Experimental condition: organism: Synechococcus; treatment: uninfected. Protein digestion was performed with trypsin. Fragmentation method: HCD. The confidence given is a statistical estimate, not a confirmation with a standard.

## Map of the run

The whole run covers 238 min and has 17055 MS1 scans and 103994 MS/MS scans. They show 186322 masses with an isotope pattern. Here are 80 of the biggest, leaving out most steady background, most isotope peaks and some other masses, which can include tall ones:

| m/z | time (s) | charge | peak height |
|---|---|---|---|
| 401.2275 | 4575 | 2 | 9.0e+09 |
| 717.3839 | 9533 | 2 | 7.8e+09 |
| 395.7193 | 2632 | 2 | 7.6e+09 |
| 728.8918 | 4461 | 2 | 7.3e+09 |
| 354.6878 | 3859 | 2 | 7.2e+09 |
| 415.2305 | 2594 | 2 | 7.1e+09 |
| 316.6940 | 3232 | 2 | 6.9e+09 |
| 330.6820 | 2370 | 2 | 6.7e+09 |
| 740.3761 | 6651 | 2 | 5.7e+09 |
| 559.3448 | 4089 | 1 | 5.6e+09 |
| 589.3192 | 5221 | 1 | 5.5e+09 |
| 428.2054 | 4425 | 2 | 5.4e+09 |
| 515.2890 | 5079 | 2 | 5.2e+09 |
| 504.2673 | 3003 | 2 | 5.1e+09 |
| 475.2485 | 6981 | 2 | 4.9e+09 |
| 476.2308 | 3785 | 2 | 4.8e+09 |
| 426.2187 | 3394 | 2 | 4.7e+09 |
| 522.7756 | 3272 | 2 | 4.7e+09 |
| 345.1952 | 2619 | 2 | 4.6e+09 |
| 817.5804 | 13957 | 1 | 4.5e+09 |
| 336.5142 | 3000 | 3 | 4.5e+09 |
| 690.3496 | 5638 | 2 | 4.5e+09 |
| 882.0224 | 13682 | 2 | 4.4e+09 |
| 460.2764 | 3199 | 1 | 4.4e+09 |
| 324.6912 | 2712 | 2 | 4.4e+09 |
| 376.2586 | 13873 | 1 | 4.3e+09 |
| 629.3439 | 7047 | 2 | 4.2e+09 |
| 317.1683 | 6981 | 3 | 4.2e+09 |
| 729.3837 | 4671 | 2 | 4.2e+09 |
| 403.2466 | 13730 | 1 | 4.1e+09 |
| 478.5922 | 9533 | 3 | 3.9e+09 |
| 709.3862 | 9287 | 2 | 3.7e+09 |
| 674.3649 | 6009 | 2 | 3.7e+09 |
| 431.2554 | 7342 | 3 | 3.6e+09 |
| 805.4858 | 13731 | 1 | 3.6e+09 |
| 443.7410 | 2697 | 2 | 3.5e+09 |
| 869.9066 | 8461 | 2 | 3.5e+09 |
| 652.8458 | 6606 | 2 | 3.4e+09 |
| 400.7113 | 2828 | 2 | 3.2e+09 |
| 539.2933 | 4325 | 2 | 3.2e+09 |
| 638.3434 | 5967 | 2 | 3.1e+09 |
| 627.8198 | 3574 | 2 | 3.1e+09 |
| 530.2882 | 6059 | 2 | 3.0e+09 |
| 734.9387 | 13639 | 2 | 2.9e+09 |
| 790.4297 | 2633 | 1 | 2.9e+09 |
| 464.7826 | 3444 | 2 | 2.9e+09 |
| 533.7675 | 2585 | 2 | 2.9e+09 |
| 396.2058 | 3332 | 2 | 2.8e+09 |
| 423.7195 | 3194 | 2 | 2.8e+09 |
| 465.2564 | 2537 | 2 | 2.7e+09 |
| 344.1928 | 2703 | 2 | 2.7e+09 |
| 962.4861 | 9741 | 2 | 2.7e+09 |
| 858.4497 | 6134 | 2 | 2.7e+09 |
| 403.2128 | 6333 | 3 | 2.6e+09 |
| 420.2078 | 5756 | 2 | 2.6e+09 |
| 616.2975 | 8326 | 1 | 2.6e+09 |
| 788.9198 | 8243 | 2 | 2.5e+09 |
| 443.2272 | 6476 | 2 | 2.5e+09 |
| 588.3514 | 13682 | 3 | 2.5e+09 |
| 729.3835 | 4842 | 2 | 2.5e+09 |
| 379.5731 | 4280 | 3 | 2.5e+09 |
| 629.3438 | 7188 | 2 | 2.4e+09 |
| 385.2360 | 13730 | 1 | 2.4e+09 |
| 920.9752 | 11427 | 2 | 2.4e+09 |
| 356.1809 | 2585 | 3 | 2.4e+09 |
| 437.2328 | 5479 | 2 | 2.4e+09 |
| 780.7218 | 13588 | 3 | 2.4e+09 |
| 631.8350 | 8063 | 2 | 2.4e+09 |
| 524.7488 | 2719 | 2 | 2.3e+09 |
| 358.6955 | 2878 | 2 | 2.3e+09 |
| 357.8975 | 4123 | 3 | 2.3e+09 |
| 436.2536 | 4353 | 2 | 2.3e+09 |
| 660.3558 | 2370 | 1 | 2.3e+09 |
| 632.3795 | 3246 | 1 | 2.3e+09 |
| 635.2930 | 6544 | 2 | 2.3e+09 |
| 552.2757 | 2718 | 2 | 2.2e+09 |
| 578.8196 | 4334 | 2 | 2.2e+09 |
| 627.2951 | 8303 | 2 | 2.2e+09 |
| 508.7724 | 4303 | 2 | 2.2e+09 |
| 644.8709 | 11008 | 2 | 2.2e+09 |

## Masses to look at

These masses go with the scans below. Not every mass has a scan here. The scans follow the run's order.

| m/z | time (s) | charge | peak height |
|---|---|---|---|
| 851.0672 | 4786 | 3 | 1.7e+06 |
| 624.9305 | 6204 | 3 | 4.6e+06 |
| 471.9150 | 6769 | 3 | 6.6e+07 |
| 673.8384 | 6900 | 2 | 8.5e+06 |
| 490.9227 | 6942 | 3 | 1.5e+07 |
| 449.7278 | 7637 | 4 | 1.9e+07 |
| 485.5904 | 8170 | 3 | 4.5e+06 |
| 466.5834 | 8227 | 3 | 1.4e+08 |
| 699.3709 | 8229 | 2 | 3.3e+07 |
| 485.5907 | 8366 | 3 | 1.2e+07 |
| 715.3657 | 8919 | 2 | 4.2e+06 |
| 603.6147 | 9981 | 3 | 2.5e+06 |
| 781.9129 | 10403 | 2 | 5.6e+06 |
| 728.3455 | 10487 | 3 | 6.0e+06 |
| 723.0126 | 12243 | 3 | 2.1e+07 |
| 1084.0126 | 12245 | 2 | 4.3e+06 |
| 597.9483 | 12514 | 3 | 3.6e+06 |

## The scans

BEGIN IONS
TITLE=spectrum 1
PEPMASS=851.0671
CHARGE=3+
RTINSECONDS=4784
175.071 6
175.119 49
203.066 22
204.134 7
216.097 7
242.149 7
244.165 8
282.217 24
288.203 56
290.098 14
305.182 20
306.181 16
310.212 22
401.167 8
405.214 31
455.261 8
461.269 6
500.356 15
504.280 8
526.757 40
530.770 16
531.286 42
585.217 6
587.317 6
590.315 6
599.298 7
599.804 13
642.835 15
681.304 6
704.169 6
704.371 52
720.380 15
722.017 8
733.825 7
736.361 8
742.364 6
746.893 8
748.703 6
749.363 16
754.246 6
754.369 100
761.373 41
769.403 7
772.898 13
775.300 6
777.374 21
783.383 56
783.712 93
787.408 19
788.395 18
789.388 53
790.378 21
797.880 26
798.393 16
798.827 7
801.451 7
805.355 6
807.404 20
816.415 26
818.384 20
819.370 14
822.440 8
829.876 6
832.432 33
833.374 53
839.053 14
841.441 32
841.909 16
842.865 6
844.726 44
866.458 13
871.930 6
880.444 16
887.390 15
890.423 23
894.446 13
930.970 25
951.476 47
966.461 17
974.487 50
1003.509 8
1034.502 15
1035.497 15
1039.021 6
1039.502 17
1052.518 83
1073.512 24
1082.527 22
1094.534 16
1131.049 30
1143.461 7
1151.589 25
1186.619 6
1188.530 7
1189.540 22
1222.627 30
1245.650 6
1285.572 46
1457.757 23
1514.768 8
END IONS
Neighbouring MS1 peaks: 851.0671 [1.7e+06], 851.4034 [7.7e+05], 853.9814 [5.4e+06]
Peak assignments:
ion	m/z
a2	175.071
y1	175.119
b2	203.066
b3	290.098
SPSE internal	401.167
y9++	530.770
b6-H2O	585.217
y10++	599.298
y10++ 13C	599.804
y12++	704.371
y20+++	754.369
y13++	772.898
y21+++	783.383
y21+++ 13C	783.712
y14-H2O++	807.404
y14++	816.415
parent-H2O+++	844.726
y15-NH3++	871.930
y15++	880.444
y16++	930.970
y17++	974.487
y8	1003.509
y18++	1039.021
y19-H2O++	1073.512
y19++	1082.527
y20++	1131.049
b11	1143.461
b22++	1188.530
Candidate peptides:
#1 SDSPSESTQSHPLHGTDRDLIDR as its M+1 isotope: very high, 99%

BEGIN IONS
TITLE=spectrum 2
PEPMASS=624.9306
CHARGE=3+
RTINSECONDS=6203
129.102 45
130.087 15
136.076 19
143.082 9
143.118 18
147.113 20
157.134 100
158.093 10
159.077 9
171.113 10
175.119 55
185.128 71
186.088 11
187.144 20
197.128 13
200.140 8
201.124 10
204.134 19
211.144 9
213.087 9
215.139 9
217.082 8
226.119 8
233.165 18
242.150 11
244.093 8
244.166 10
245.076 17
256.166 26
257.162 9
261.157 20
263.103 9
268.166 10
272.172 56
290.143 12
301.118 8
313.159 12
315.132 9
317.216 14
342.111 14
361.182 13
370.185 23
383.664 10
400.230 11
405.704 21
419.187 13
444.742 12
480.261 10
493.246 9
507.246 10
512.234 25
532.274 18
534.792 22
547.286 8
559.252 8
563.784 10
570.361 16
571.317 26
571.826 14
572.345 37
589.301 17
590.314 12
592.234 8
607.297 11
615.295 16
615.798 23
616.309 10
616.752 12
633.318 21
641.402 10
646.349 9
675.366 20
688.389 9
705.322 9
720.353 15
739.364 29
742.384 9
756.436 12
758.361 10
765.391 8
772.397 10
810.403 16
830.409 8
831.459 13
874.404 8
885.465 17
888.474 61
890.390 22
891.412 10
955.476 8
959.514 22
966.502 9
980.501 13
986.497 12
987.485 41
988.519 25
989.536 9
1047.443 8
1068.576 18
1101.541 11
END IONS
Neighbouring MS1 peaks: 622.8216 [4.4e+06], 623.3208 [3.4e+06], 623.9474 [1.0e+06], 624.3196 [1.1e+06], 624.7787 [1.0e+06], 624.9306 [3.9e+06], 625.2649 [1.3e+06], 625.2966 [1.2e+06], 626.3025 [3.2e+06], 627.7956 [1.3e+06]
Peak assignments: -
Candidate peptides: none found

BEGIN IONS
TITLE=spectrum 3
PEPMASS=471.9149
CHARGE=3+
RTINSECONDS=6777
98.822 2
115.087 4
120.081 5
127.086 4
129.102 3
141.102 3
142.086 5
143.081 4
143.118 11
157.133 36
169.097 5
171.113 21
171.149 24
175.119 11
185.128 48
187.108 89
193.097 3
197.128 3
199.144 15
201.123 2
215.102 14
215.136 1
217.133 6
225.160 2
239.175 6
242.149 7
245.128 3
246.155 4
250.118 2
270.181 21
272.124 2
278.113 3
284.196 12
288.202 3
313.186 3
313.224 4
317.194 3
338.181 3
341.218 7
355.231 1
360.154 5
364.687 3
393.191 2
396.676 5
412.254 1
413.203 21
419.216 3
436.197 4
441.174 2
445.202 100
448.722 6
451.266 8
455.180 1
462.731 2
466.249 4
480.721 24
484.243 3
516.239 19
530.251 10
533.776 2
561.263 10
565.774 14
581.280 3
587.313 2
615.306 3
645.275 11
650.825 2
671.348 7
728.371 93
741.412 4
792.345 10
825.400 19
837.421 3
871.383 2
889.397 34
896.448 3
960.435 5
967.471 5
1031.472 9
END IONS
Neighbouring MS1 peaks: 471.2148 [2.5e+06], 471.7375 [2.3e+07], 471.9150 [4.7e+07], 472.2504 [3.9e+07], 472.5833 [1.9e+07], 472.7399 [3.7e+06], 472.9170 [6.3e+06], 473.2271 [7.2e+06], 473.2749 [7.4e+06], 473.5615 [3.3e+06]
Peak assignments:
ion	m/z
AA-CO internal	115.087
imm. F	120.081
AP-CO internal	141.102
AA internal	143.081
AV-CO internal	143.118
a2	157.133
AP internal	169.097
AV internal	171.113
VV-CO internal	171.149
y1	175.119
b2	185.128
VV internal	199.144
PF-CO internal	217.133
VAA internal	242.149
PF internal	245.128
y2	246.155
AVV internal	270.181
b3	284.196
AVVA internal	341.218
PFD internal	360.154
y3	393.191
y6++	396.676
y7-CH4SO++	413.203
y7-H2O++	436.197
y7++	445.202
y8-CH4SO++	448.722
y4-CH4SO	466.249
y8++	480.721
y9-CH4SO++	484.243
y9++	516.239
y4	530.251
y10-CH4SO++	533.776
y10++	565.774
y5-CH4SO	581.280
y11++	615.306
y5	645.275
y12++	650.825
y6	792.345
y7-CH4SO	825.400
y7-H2O	871.383
y7	889.397
y8	960.435
y9-CH4SO	967.471
y9	1031.472
Candidate peptides:
#1 LAVVAAPFDHM(+15.99)AR: very high, 99%

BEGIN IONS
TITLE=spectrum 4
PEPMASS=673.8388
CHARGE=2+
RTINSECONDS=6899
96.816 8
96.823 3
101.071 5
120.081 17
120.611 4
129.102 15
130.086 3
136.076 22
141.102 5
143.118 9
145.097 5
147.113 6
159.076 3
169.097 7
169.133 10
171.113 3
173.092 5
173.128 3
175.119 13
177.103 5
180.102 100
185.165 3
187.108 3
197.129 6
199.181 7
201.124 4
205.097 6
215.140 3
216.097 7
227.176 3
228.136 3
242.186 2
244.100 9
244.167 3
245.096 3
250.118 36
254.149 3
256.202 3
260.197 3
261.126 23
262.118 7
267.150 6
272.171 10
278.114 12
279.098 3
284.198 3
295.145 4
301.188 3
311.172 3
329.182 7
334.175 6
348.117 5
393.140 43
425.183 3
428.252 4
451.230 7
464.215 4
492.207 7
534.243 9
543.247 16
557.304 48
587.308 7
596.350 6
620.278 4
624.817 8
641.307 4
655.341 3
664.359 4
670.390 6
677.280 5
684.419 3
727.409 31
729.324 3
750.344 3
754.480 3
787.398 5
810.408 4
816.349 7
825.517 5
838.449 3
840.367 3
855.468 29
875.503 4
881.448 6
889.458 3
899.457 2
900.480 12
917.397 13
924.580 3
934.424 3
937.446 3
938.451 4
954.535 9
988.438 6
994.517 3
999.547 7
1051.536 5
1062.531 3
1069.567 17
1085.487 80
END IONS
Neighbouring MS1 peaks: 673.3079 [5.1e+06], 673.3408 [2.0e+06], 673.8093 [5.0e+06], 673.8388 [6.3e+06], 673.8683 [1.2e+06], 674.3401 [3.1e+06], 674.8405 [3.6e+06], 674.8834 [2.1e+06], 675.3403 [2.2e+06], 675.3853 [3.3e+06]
Peak assignments:
ion	m/z
imm. Q	101.071
imm. Y	136.076
y1	175.119
a2	250.118
y2	272.171
b2	278.114
b3	393.140
a4	464.215
b4	492.207
y5	557.304
y6	670.390
y7	727.409
y8-NH3	838.449
y8	855.468
y9	954.535
y10	1069.567
Candidate peptides:
#1 (+57.02)-GYDVQGLPSTPR: moderate, 70%
#2 other: very low, 30%

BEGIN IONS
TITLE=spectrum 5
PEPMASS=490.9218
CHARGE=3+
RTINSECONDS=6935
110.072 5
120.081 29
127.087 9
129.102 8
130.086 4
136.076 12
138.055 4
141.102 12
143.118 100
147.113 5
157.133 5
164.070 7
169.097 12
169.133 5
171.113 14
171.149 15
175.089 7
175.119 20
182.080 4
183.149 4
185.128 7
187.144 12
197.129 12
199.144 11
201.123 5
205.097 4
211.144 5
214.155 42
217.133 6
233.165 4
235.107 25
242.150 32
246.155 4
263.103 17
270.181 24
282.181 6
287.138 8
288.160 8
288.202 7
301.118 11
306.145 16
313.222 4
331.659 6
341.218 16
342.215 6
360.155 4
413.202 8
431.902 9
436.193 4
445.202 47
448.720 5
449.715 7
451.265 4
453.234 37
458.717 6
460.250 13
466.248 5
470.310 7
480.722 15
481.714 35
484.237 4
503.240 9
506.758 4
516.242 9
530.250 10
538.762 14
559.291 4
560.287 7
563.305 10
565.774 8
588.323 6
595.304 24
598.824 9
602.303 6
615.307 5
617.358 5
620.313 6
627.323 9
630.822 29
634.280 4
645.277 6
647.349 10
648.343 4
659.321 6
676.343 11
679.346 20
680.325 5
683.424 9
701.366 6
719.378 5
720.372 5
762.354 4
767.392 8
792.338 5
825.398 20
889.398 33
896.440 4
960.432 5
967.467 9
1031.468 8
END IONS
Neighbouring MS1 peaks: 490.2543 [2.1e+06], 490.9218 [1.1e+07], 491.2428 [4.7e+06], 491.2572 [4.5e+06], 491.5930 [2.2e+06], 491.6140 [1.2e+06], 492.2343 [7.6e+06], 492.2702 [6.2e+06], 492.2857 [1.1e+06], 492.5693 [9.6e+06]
Compared with scan 3, this peptide measures about 57.02 Da heavier. The peaks in common include scan 3's y7, y7++, y8, y8++, y9, y9++, y10++ and y11++. Shifted by that mass: that scan's b2 to 242.150, b3 to 341.218.
Peak assignments:
ion	m/z
imm. H	110.072
imm. F	120.081
a1	143.118
b1	171.113
y1	175.119
a2	214.155
b2	242.150
y2	246.155
AVV internal	270.181
a3	313.222
b3	341.218
PFD internal	360.155
y7-CH4SO++	413.202
y7-H2O++	436.193
y7++	445.202
y8-CH4SO++	448.720
y4-CH4SO	466.248
y8++	480.722
y9-CH4SO++	484.237
y9++	516.242
y4	530.250
y10++	565.774
y11++	615.307
y5	645.277
y6	792.338
y7-CH4SO	825.398
y7	889.398
y8-CH4SO	896.440
y8	960.432
y9	1031.468
Candidate peptides:
#1 (+57.02)-LAVVAAPFDHM(+15.99)AR: moderate, 70%
#2 other: very low, 30%

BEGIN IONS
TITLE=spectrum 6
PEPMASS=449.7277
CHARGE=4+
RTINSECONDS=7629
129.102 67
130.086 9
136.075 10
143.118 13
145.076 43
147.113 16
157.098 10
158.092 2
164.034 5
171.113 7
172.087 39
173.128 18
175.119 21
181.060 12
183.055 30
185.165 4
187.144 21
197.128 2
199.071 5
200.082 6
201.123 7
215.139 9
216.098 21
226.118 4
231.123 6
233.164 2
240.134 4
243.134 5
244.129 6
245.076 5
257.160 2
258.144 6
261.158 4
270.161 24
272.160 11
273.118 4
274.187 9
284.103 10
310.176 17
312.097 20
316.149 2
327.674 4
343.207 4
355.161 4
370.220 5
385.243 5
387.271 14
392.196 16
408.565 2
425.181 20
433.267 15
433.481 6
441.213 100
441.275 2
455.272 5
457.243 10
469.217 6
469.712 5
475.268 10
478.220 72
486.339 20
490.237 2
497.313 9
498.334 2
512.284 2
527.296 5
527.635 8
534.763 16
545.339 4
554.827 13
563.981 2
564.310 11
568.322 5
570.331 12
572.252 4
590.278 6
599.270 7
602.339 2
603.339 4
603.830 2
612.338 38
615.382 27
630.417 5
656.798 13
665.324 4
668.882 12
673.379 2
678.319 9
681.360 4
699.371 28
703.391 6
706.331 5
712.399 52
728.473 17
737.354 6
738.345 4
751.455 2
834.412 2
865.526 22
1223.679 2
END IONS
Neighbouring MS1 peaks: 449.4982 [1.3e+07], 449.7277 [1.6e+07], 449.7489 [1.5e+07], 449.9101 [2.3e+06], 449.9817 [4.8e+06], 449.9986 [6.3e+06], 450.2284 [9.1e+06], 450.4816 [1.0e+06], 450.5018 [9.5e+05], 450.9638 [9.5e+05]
Peak assignments:
ion	m/z
y1-NH3	158.092
y1	175.119
a2	187.144
b2-H2O	197.128
b2	215.139
y4++	270.161
b3	272.160
y5++	327.674
b4	385.243
y6++	392.196
y8-H2O++	469.217
y8++	478.220
y9++	534.763
y10-H2O++	590.278
y11++	656.798
y12++	706.331
Candidate peptides:
#1 TLGLVDELGDEDHARR: very high, 99%
Looks chimeric with: SQGVSIDDKHIEVIVR (4+), giving b2 216.098, b3 273.118, y2 274.187, y3 387.271, y4 486.339, y5 615.382, y7 865.526, y10 1223.679

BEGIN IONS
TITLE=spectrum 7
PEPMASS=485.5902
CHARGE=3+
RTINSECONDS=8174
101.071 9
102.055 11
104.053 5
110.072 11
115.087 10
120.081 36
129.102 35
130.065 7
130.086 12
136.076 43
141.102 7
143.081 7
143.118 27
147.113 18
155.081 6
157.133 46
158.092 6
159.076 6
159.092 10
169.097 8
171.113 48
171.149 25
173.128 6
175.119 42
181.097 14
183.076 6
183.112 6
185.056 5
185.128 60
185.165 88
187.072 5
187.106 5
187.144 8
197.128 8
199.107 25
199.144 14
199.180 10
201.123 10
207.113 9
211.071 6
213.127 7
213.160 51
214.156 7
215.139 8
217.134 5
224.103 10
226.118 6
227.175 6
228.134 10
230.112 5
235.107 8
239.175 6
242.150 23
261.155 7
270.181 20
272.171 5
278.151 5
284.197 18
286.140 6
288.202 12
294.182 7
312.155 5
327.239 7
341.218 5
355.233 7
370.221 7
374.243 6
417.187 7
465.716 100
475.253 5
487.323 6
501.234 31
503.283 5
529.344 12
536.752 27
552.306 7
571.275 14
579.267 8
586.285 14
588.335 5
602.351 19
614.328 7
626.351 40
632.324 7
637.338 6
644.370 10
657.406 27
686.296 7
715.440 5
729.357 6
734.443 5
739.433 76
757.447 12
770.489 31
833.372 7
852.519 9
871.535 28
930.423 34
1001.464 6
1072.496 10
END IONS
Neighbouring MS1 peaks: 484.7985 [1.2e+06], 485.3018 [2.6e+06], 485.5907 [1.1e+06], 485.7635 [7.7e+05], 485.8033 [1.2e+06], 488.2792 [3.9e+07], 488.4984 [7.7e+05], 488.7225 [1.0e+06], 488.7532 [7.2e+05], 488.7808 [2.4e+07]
Against scan 3, this peptide measures about 41.03 Da heavier. The peaks in common include that scan's b2, b3 and y1. Shifted by that mass, divided by the ion's charge: scan 3's y4 to 571.275, y5 to 686.296, y6 to 833.372, y6++ to 417.187, y7 to 930.423.
Peak assignments:
ion	m/z
imm. M	104.053
imm. H	110.072
imm. F	120.081
a2	157.133
y1-NH3	158.092
y1	175.119
b2	185.128
VAA internal	242.150
AVV internal	270.181
b3	284.197
y4++	286.140
AVVA internal	341.218
y6++	417.187
y7++	465.716
y8++	501.234
y9++	536.752
y4	571.275
y10++	586.285
y5	686.296
y6	833.372
y7	930.423
y8	1001.464
y9	1072.496
Candidate peptides:
#1 LAVVAAPFDH(+57.02)MAR: low, 55%
#2 LAVVAAPFDHM(+57.02)AR: very low, 20%
#3 other: very low, 25%

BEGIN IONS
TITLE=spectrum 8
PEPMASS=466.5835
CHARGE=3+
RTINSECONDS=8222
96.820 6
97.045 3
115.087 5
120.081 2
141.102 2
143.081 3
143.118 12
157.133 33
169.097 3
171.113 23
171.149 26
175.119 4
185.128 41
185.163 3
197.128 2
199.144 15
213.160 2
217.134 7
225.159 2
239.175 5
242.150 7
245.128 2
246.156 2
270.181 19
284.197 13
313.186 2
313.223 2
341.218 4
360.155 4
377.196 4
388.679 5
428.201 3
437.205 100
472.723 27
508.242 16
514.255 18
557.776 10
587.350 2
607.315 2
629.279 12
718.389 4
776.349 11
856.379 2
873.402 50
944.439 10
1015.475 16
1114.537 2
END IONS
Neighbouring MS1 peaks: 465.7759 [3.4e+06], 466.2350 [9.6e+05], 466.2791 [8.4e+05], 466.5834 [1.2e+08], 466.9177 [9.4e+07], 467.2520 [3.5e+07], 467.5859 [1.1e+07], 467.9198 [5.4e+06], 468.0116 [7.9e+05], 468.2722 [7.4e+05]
Against scan 3, the neutral mass is about 15.99 Da lighter. The peaks in common include scan 3's b2, b3, y1 and y2. Moved by the same mass, divided by the ion's charge: that scan's y3 to 377.196, y4 to 514.255, y5 to 629.279, y6 to 776.349, y6++ to 388.679.
Peak assignments:
ion	m/z
AA-CO internal	115.087
imm. F	120.081
AP-CO internal	141.102
AA internal	143.081
AV-CO internal	143.118
a2	157.133
AP internal	169.097
AV internal	171.113
VV-CO internal	171.149
y1	175.119
b2	185.128
VV internal	199.144
PF-CO internal	217.134
VAA internal	242.150
PF internal	245.128
y2	246.156
AVV internal	270.181
b3	284.197
AVVA internal	341.218
PFD internal	360.155
y3	377.196
y6++	388.679
y7-H2O++	428.201
y7++	437.205
y8++	472.723
y9++	508.242
y4	514.255
y10++	557.776
y11++	607.315
y5	629.279
y6	776.349
y7-NH3	856.379
y7	873.402
y8	944.439
y9	1015.475
y10	1114.537
Candidate peptides:
#1 LAVVAAPFDHMAR: very high, 99%

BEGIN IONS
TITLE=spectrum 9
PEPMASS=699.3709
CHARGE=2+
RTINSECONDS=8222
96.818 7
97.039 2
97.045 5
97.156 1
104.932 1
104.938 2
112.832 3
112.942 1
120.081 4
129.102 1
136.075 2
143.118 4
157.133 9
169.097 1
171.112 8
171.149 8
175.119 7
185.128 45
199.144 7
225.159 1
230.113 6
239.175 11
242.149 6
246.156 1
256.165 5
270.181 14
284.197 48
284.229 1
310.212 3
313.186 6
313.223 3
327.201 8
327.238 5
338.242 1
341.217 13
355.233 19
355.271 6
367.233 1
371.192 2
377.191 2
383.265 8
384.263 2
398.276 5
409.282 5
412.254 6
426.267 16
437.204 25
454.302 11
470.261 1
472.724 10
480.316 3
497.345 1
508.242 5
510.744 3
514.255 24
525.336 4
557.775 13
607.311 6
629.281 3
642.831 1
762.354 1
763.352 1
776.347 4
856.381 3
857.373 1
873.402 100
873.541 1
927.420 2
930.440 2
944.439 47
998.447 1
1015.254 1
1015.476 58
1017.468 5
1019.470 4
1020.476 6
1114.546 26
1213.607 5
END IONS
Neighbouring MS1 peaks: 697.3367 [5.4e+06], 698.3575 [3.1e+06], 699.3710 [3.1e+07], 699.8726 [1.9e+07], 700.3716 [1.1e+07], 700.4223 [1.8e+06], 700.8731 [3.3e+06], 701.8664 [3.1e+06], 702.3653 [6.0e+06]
The same neutral mass as scan 8, in a different charge state and at about the same time. The peaks in common include scan 8's y7++, y8, y8++, y9, y9++, y10, y10++ and y11++.
Peak assignments:
ion	m/z
imm. F	120.081
AV-CO internal	143.118
a2	157.133
AP internal	169.097
AV internal	171.112
VV-CO internal	171.149
y1	175.119
b2	185.128
VV internal	199.144
VAA internal	242.149
y2	246.156
AVV internal	270.181
b3	284.197
AVVA internal	341.217
a4	355.271
b4	383.265
y7++	437.204
b5	454.302
y8++	472.724
a6	497.345
y9++	508.242
y4	514.255
b6	525.336
y10++	557.775
y11++	607.311
y5	629.281
y12++	642.831
y6	776.347
y7-NH3	856.381
y7	873.402
y8-NH3	927.420
y8	944.439
y9-NH3	998.447
y9	1015.476
y10	1114.546
y11	1213.607
Candidate peptides:
#1 LAVVAAPFDHMAR: very high, 99%

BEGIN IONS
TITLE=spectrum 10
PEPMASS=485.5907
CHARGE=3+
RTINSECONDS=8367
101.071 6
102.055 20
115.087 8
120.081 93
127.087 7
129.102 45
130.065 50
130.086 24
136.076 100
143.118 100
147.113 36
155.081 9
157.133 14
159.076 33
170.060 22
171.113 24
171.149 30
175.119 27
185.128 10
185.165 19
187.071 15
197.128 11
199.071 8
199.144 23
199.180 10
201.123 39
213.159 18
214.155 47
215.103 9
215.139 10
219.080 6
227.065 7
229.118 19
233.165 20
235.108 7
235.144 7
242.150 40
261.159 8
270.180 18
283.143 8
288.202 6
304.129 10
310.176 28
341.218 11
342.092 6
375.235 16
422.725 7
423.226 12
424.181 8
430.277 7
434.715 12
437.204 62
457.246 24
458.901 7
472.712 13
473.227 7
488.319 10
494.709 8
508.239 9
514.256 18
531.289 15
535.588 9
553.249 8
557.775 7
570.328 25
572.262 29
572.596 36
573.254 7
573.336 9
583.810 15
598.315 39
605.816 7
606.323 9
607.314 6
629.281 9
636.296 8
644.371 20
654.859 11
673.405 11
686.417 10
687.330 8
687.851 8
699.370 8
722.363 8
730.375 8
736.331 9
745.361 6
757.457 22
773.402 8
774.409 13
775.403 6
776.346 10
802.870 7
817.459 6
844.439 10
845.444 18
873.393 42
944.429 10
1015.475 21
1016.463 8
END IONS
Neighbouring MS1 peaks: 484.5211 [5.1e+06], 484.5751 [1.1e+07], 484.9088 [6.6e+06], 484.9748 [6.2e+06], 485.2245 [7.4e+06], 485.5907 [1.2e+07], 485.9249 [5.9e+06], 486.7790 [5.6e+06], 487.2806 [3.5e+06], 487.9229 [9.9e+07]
Relative to scan 8, this peptide measures about 57.02 Da heavier. Recurring here: that scan's y6, y7, y7++, y8, y9, y9++, y10++ and y11++. Moved by the same mass: that scan's b2 to 242.150, b3 to 341.218.
Peak assignments:
ion	m/z
imm. F	120.081
a1	143.118
b1	171.113
y1	175.119
a2	214.155
b2	242.150
AVV internal	270.180
b3	341.218
y7++	437.204
y9++	508.239
y4	514.256
y10++	557.775
y11++	607.314
y5	629.281
y6	776.346
y7	873.393
y8	944.429
y9	1015.475
Candidate peptides:
#1 (+57.02)-LAVVAAPFDHMAR: moderate, 80%
#2 other: very low, 20%

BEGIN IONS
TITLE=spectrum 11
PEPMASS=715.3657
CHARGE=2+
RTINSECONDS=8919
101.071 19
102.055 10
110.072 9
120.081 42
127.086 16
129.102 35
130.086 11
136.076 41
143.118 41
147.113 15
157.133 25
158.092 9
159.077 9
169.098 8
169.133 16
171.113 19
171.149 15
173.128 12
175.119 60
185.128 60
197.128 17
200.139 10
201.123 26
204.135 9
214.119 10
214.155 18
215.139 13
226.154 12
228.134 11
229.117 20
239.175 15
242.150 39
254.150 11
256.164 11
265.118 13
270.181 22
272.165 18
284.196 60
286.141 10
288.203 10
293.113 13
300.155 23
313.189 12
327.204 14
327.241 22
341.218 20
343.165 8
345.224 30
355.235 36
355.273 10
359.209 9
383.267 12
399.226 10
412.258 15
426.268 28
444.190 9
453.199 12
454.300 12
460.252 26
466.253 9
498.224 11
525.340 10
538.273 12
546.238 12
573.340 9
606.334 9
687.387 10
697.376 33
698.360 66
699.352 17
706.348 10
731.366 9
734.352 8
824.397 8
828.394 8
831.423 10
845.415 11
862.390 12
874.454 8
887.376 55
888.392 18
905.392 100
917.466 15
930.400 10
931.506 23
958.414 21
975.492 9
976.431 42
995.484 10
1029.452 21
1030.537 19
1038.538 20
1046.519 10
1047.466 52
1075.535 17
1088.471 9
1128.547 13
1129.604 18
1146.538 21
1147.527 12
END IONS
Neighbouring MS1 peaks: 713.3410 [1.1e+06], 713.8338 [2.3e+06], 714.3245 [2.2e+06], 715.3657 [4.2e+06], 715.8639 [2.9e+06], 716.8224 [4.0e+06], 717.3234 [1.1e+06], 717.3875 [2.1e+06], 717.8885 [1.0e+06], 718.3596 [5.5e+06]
Compared with scan 8, this peptide measures about 31.99 Da heavier. The peaks in common include scan 8's b2, b3 and y1. Moved by the same mass, divided by the ion's charge: that scan's y4 to 546.238, y7 to 905.392, y7++ to 453.199, y8 to 976.431, y9 to 1047.466.
Peak assignments:
ion	m/z
imm. H	110.072
imm. F	120.081
a2	157.133
y1-NH3	158.092
y1	175.119
b2	185.128
VAA internal	242.150
AVV internal	270.181
b3	284.196
AVVA internal	341.218
a4	355.273
b4	383.267
y7-H2O++	444.190
y7++	453.199
b5	454.300
b6	525.340
y4	546.238
y7-H2O	887.376
y7	905.392
y8-H2O	958.414
y8	976.431
y9-H2O	1029.452
y9	1047.466
y10	1146.538
Candidate peptides:
#1 LAVVAAPFDHM(+31.99)AR: high, 85%
#2 other: very low, 15%

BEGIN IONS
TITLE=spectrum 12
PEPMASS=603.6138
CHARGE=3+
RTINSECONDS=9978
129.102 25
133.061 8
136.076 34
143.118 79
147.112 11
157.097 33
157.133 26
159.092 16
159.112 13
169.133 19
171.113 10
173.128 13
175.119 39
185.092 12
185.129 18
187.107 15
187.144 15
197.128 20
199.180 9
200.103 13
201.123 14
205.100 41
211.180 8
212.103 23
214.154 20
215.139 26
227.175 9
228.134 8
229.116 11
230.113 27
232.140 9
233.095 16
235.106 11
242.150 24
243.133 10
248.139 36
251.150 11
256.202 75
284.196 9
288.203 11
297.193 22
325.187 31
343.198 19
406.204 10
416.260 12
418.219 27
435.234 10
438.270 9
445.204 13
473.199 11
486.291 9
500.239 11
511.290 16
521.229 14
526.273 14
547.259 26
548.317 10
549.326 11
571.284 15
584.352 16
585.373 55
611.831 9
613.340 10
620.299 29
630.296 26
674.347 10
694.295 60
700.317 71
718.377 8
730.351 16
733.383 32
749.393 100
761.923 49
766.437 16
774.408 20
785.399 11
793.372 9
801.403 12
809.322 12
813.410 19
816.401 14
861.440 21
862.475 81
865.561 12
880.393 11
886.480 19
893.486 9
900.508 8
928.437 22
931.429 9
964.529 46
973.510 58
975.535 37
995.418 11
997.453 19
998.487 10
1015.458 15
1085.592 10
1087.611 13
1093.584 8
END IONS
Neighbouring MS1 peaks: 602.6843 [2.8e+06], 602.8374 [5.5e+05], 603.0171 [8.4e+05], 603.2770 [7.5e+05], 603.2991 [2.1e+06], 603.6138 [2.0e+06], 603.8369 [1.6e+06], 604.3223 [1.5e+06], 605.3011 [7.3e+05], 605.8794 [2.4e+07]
Peak assignments:
ion	m/z
imm. W	159.092
y1	175.119
y3	418.219
b4	500.239
y4	547.259
b5	571.284
y5-CH4SO	630.296
y5	694.295
b6	700.317
y6	793.372
b7	813.410
y7-CH4SO	816.401
y7	880.393
b8	928.437
y8-CH4SO	931.429
y8	995.418
b9-H2O	997.453
b9	1015.458
Candidate peptides:
#1 DRIDAELDSVM(+15.99)EGWR as its M+1 isotope: very high, 99%

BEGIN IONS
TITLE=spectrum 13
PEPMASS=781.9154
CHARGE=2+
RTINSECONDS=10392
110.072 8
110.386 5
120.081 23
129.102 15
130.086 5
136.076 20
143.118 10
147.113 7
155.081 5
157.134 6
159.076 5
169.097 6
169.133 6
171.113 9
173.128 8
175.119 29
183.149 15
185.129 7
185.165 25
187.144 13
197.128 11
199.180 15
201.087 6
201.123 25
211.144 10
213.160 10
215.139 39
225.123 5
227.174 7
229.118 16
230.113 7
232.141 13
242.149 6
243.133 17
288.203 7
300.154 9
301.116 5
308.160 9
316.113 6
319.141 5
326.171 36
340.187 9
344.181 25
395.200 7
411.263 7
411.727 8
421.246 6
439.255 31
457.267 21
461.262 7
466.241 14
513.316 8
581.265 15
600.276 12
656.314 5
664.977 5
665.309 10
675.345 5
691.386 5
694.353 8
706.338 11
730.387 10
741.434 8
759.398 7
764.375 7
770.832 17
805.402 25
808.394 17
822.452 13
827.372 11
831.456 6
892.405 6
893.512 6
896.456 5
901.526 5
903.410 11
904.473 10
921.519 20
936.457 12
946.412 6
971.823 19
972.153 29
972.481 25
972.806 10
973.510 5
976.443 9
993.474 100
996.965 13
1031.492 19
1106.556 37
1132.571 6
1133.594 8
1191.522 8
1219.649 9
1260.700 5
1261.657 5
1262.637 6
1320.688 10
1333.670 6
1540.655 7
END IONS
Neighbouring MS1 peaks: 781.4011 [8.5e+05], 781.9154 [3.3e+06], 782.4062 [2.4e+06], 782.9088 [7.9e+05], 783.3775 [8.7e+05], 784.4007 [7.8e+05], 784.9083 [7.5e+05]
Peak assignments:
ion	m/z
imm. Y	136.076
y1	175.119
a2	215.139
b2-H2O	225.123
y2	232.141
b2	243.133
IDA internal	300.154
b3-H2O	326.171
b3	344.181
y3	395.200
b4-H2O	439.255
b4	457.267
y4	466.241
y5	581.265
y6	694.353
y7	808.394
y8	936.457
y9-NH3	976.443
y9	993.474
y10	1106.556
y11	1219.649
y12	1320.688
Candidate peptides:
#1 EITLLGQNIDAYGR: very high, 99%

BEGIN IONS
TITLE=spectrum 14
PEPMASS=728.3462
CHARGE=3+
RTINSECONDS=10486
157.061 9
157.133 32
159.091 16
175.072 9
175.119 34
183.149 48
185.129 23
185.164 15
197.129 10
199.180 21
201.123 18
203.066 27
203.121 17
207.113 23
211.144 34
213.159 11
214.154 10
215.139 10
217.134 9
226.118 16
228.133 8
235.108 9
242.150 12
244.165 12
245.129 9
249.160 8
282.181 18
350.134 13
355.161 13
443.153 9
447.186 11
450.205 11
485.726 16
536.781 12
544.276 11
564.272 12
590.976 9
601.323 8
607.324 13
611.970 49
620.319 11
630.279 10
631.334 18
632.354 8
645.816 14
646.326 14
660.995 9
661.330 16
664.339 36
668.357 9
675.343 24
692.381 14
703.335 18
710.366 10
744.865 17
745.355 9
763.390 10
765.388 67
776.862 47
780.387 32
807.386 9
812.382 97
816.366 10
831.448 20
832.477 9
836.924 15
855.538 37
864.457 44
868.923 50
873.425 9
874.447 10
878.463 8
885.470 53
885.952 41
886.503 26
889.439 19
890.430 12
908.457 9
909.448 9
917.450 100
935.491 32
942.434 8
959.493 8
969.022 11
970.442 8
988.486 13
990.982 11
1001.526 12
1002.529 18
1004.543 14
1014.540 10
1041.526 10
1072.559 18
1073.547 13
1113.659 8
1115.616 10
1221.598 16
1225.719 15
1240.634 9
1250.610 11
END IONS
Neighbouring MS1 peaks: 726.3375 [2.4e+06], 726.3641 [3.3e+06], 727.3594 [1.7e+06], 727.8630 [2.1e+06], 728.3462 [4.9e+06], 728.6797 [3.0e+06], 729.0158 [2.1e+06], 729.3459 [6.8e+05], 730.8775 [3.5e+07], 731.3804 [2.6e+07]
Peak assignments:
ion	m/z
a2	175.072
y1	175.119
b2	203.066
PLA internal	282.181
b3	350.134
b4	447.186
y10++	536.781
PLAFD internal	544.276
y5	607.324
y17+++	611.970
y12++	645.816
y6-H2O	646.326
y18+++	660.995
y18+++ 13C	661.330
y6	664.339
y13++	703.335
y14-CH4SO++	744.865
y7	765.388
y14++	776.862
y15-CH4SO++	780.387
y15++	812.382
y16-CH4SO++	836.924
y8	864.457
y16++	868.923
y17++	917.450
y9	935.491
y18++	990.982
y10	1072.559
Candidate peptides:
#1 SDFPLAFDAM(+15.99)HAVTGPYATR: very high, 99%

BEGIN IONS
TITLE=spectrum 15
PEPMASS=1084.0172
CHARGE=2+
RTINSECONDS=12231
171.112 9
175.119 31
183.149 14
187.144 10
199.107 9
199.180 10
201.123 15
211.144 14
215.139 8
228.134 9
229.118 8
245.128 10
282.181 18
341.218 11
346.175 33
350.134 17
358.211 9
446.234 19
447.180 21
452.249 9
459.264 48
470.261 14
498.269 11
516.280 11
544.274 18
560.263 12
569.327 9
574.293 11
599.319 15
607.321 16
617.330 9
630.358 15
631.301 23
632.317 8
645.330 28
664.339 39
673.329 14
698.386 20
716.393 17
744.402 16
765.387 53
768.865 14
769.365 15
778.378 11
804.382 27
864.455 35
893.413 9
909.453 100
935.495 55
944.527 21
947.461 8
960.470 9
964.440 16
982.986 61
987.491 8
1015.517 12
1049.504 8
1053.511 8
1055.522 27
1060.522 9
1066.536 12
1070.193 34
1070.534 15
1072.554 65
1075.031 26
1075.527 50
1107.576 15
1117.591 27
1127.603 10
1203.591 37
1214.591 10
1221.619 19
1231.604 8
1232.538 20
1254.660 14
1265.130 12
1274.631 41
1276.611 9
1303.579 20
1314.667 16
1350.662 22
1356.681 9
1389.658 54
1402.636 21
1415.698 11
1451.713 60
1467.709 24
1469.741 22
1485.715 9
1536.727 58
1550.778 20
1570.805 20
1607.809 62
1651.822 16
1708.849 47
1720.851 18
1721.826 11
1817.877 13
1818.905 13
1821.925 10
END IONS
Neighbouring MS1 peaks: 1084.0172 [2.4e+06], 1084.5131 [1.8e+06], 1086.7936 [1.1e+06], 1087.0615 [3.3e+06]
Compared with scan 14, the neutral mass is about 16.00 Da lighter. The peaks in common include scan 14's b3, y1, y5, y6, y7, y8, y9 and y10. Shifted by that mass, divided by the ion's charge: scan 14's y14++ to 768.865, y15++ to 804.382, y17++ to 909.453, y18++ to 982.986.
Peak assignments:
ion	m/z
AV internal	171.112
y1	175.119
PL-CO internal	183.149
VT internal	201.123
PL internal	211.144
FP internal	245.128
PLA internal	282.181
b3	350.134
FPL internal	358.211
PLAFD internal	544.274
y5	607.321
b6	631.301
y6	664.339
y7	765.387
y14++	768.865
y14++ 13C	769.365
b7	778.378
y15++	804.382
y8	864.455
b8	893.413
y17++	909.453
y9	935.495
b9	964.440
y18++	982.986
y10-NH3	1055.522
y10	1072.554
y11	1203.591
b11	1232.538
y12	1274.631
b12	1303.579
y13	1389.658
b13	1402.636
y14	1536.727
y16	1720.851
y17	1817.877
Candidate peptides:
#1 SDFPLAFDAMHAVTGPYATR: very high, 99%

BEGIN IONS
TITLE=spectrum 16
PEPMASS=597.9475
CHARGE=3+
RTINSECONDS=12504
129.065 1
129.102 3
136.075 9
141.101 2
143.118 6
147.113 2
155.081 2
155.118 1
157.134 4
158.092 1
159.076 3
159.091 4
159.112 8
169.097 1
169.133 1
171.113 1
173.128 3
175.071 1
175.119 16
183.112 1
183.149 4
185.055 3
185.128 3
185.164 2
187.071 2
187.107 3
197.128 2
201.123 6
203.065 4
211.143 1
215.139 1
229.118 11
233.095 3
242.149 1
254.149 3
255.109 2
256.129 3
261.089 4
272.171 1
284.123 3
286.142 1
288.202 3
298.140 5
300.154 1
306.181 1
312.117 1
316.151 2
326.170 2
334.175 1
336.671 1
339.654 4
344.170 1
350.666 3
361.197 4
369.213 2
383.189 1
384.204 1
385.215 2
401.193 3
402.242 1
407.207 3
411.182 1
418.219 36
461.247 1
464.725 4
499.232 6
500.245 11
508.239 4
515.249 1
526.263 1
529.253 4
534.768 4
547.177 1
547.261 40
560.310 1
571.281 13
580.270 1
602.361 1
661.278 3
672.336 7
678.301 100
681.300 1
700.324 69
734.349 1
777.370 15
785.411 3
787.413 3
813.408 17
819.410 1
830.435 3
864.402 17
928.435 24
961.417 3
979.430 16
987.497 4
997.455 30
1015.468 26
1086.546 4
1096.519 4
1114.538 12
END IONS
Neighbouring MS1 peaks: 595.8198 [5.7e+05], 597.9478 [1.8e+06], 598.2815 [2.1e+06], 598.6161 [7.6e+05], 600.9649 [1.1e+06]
Peak assignments:
ion	m/z
y1-NH3	158.092
DA-CO internal	159.076
imm. W	159.091
SV-CO internal	159.112
SV-H2O internal	169.097
DS-CO internal	175.071
y1	175.119
DS-H2O internal	185.055
DA internal	187.071
SV internal	187.107
ID-CO internal	201.123
DS internal	203.065
ID internal	229.118
ME-CO internal	233.095
b2-NH3	255.109
ME internal	261.089
b5++	286.142
LDS-H2O internal	298.140
IDA internal	300.154
LDS internal	316.151
y5++	339.654
y2-NH3	344.170
b6++	350.666
y2	361.197
b3	385.215
y3-NH3	401.193
b7++	407.207
y3	418.219
b8++	464.725
b9-H2O++	499.232
b4	500.245
b9++	508.239
y4-H2O	529.253
y4	547.261
b5	571.281
y5-NH3	661.278
y5	678.301
b6	700.324
y6	777.370
a7	785.411
b7	813.408
y7	864.402
b8	928.435
y8-H2O	961.417
y8	979.430
b9-H2O	997.455
b9	1015.468
a10	1086.546
b10-H2O	1096.519
b10	1114.538
Candidate peptides:
#1 DRIDAELDSVMEGWR: very high, 99%

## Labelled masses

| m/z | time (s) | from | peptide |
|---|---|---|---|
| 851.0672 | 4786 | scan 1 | SDSPSESTQSHPLHGTDRDLIDR as its M+1 isotope |
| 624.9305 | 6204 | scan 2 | no label |
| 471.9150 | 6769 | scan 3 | LAVVAAPFDHM(+15.99)AR |
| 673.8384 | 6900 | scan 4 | (+57.02)-GYDVQGLPSTPR (uncertain) |
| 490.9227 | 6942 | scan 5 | (+57.02)-LAVVAAPFDHM(+15.99)AR (uncertain) |
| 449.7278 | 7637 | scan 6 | TLGLVDELGDEDHARR |
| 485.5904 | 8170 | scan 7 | LAVVAAPFDH(+57.02)MAR (uncertain) |
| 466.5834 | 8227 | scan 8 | LAVVAAPFDHMAR |
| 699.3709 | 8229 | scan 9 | LAVVAAPFDHMAR |
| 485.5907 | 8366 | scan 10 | (+57.02)-LAVVAAPFDHMAR (uncertain) |
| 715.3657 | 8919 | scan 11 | LAVVAAPFDHM(+31.99)AR |
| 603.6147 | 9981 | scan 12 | DRIDAELDSVM(+15.99)EGWR as its M+1 isotope |
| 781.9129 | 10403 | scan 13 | EITLLGQNIDAYGR |
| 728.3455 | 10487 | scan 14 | SDFPLAFDAM(+15.99)HAVTGPYATR |
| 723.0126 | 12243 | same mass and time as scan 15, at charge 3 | SDFPLAFDAMHAVTGPYATR |
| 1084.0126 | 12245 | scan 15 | SDFPLAFDAMHAVTGPYATR |
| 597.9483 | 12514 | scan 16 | DRIDAELDSVMEGWR |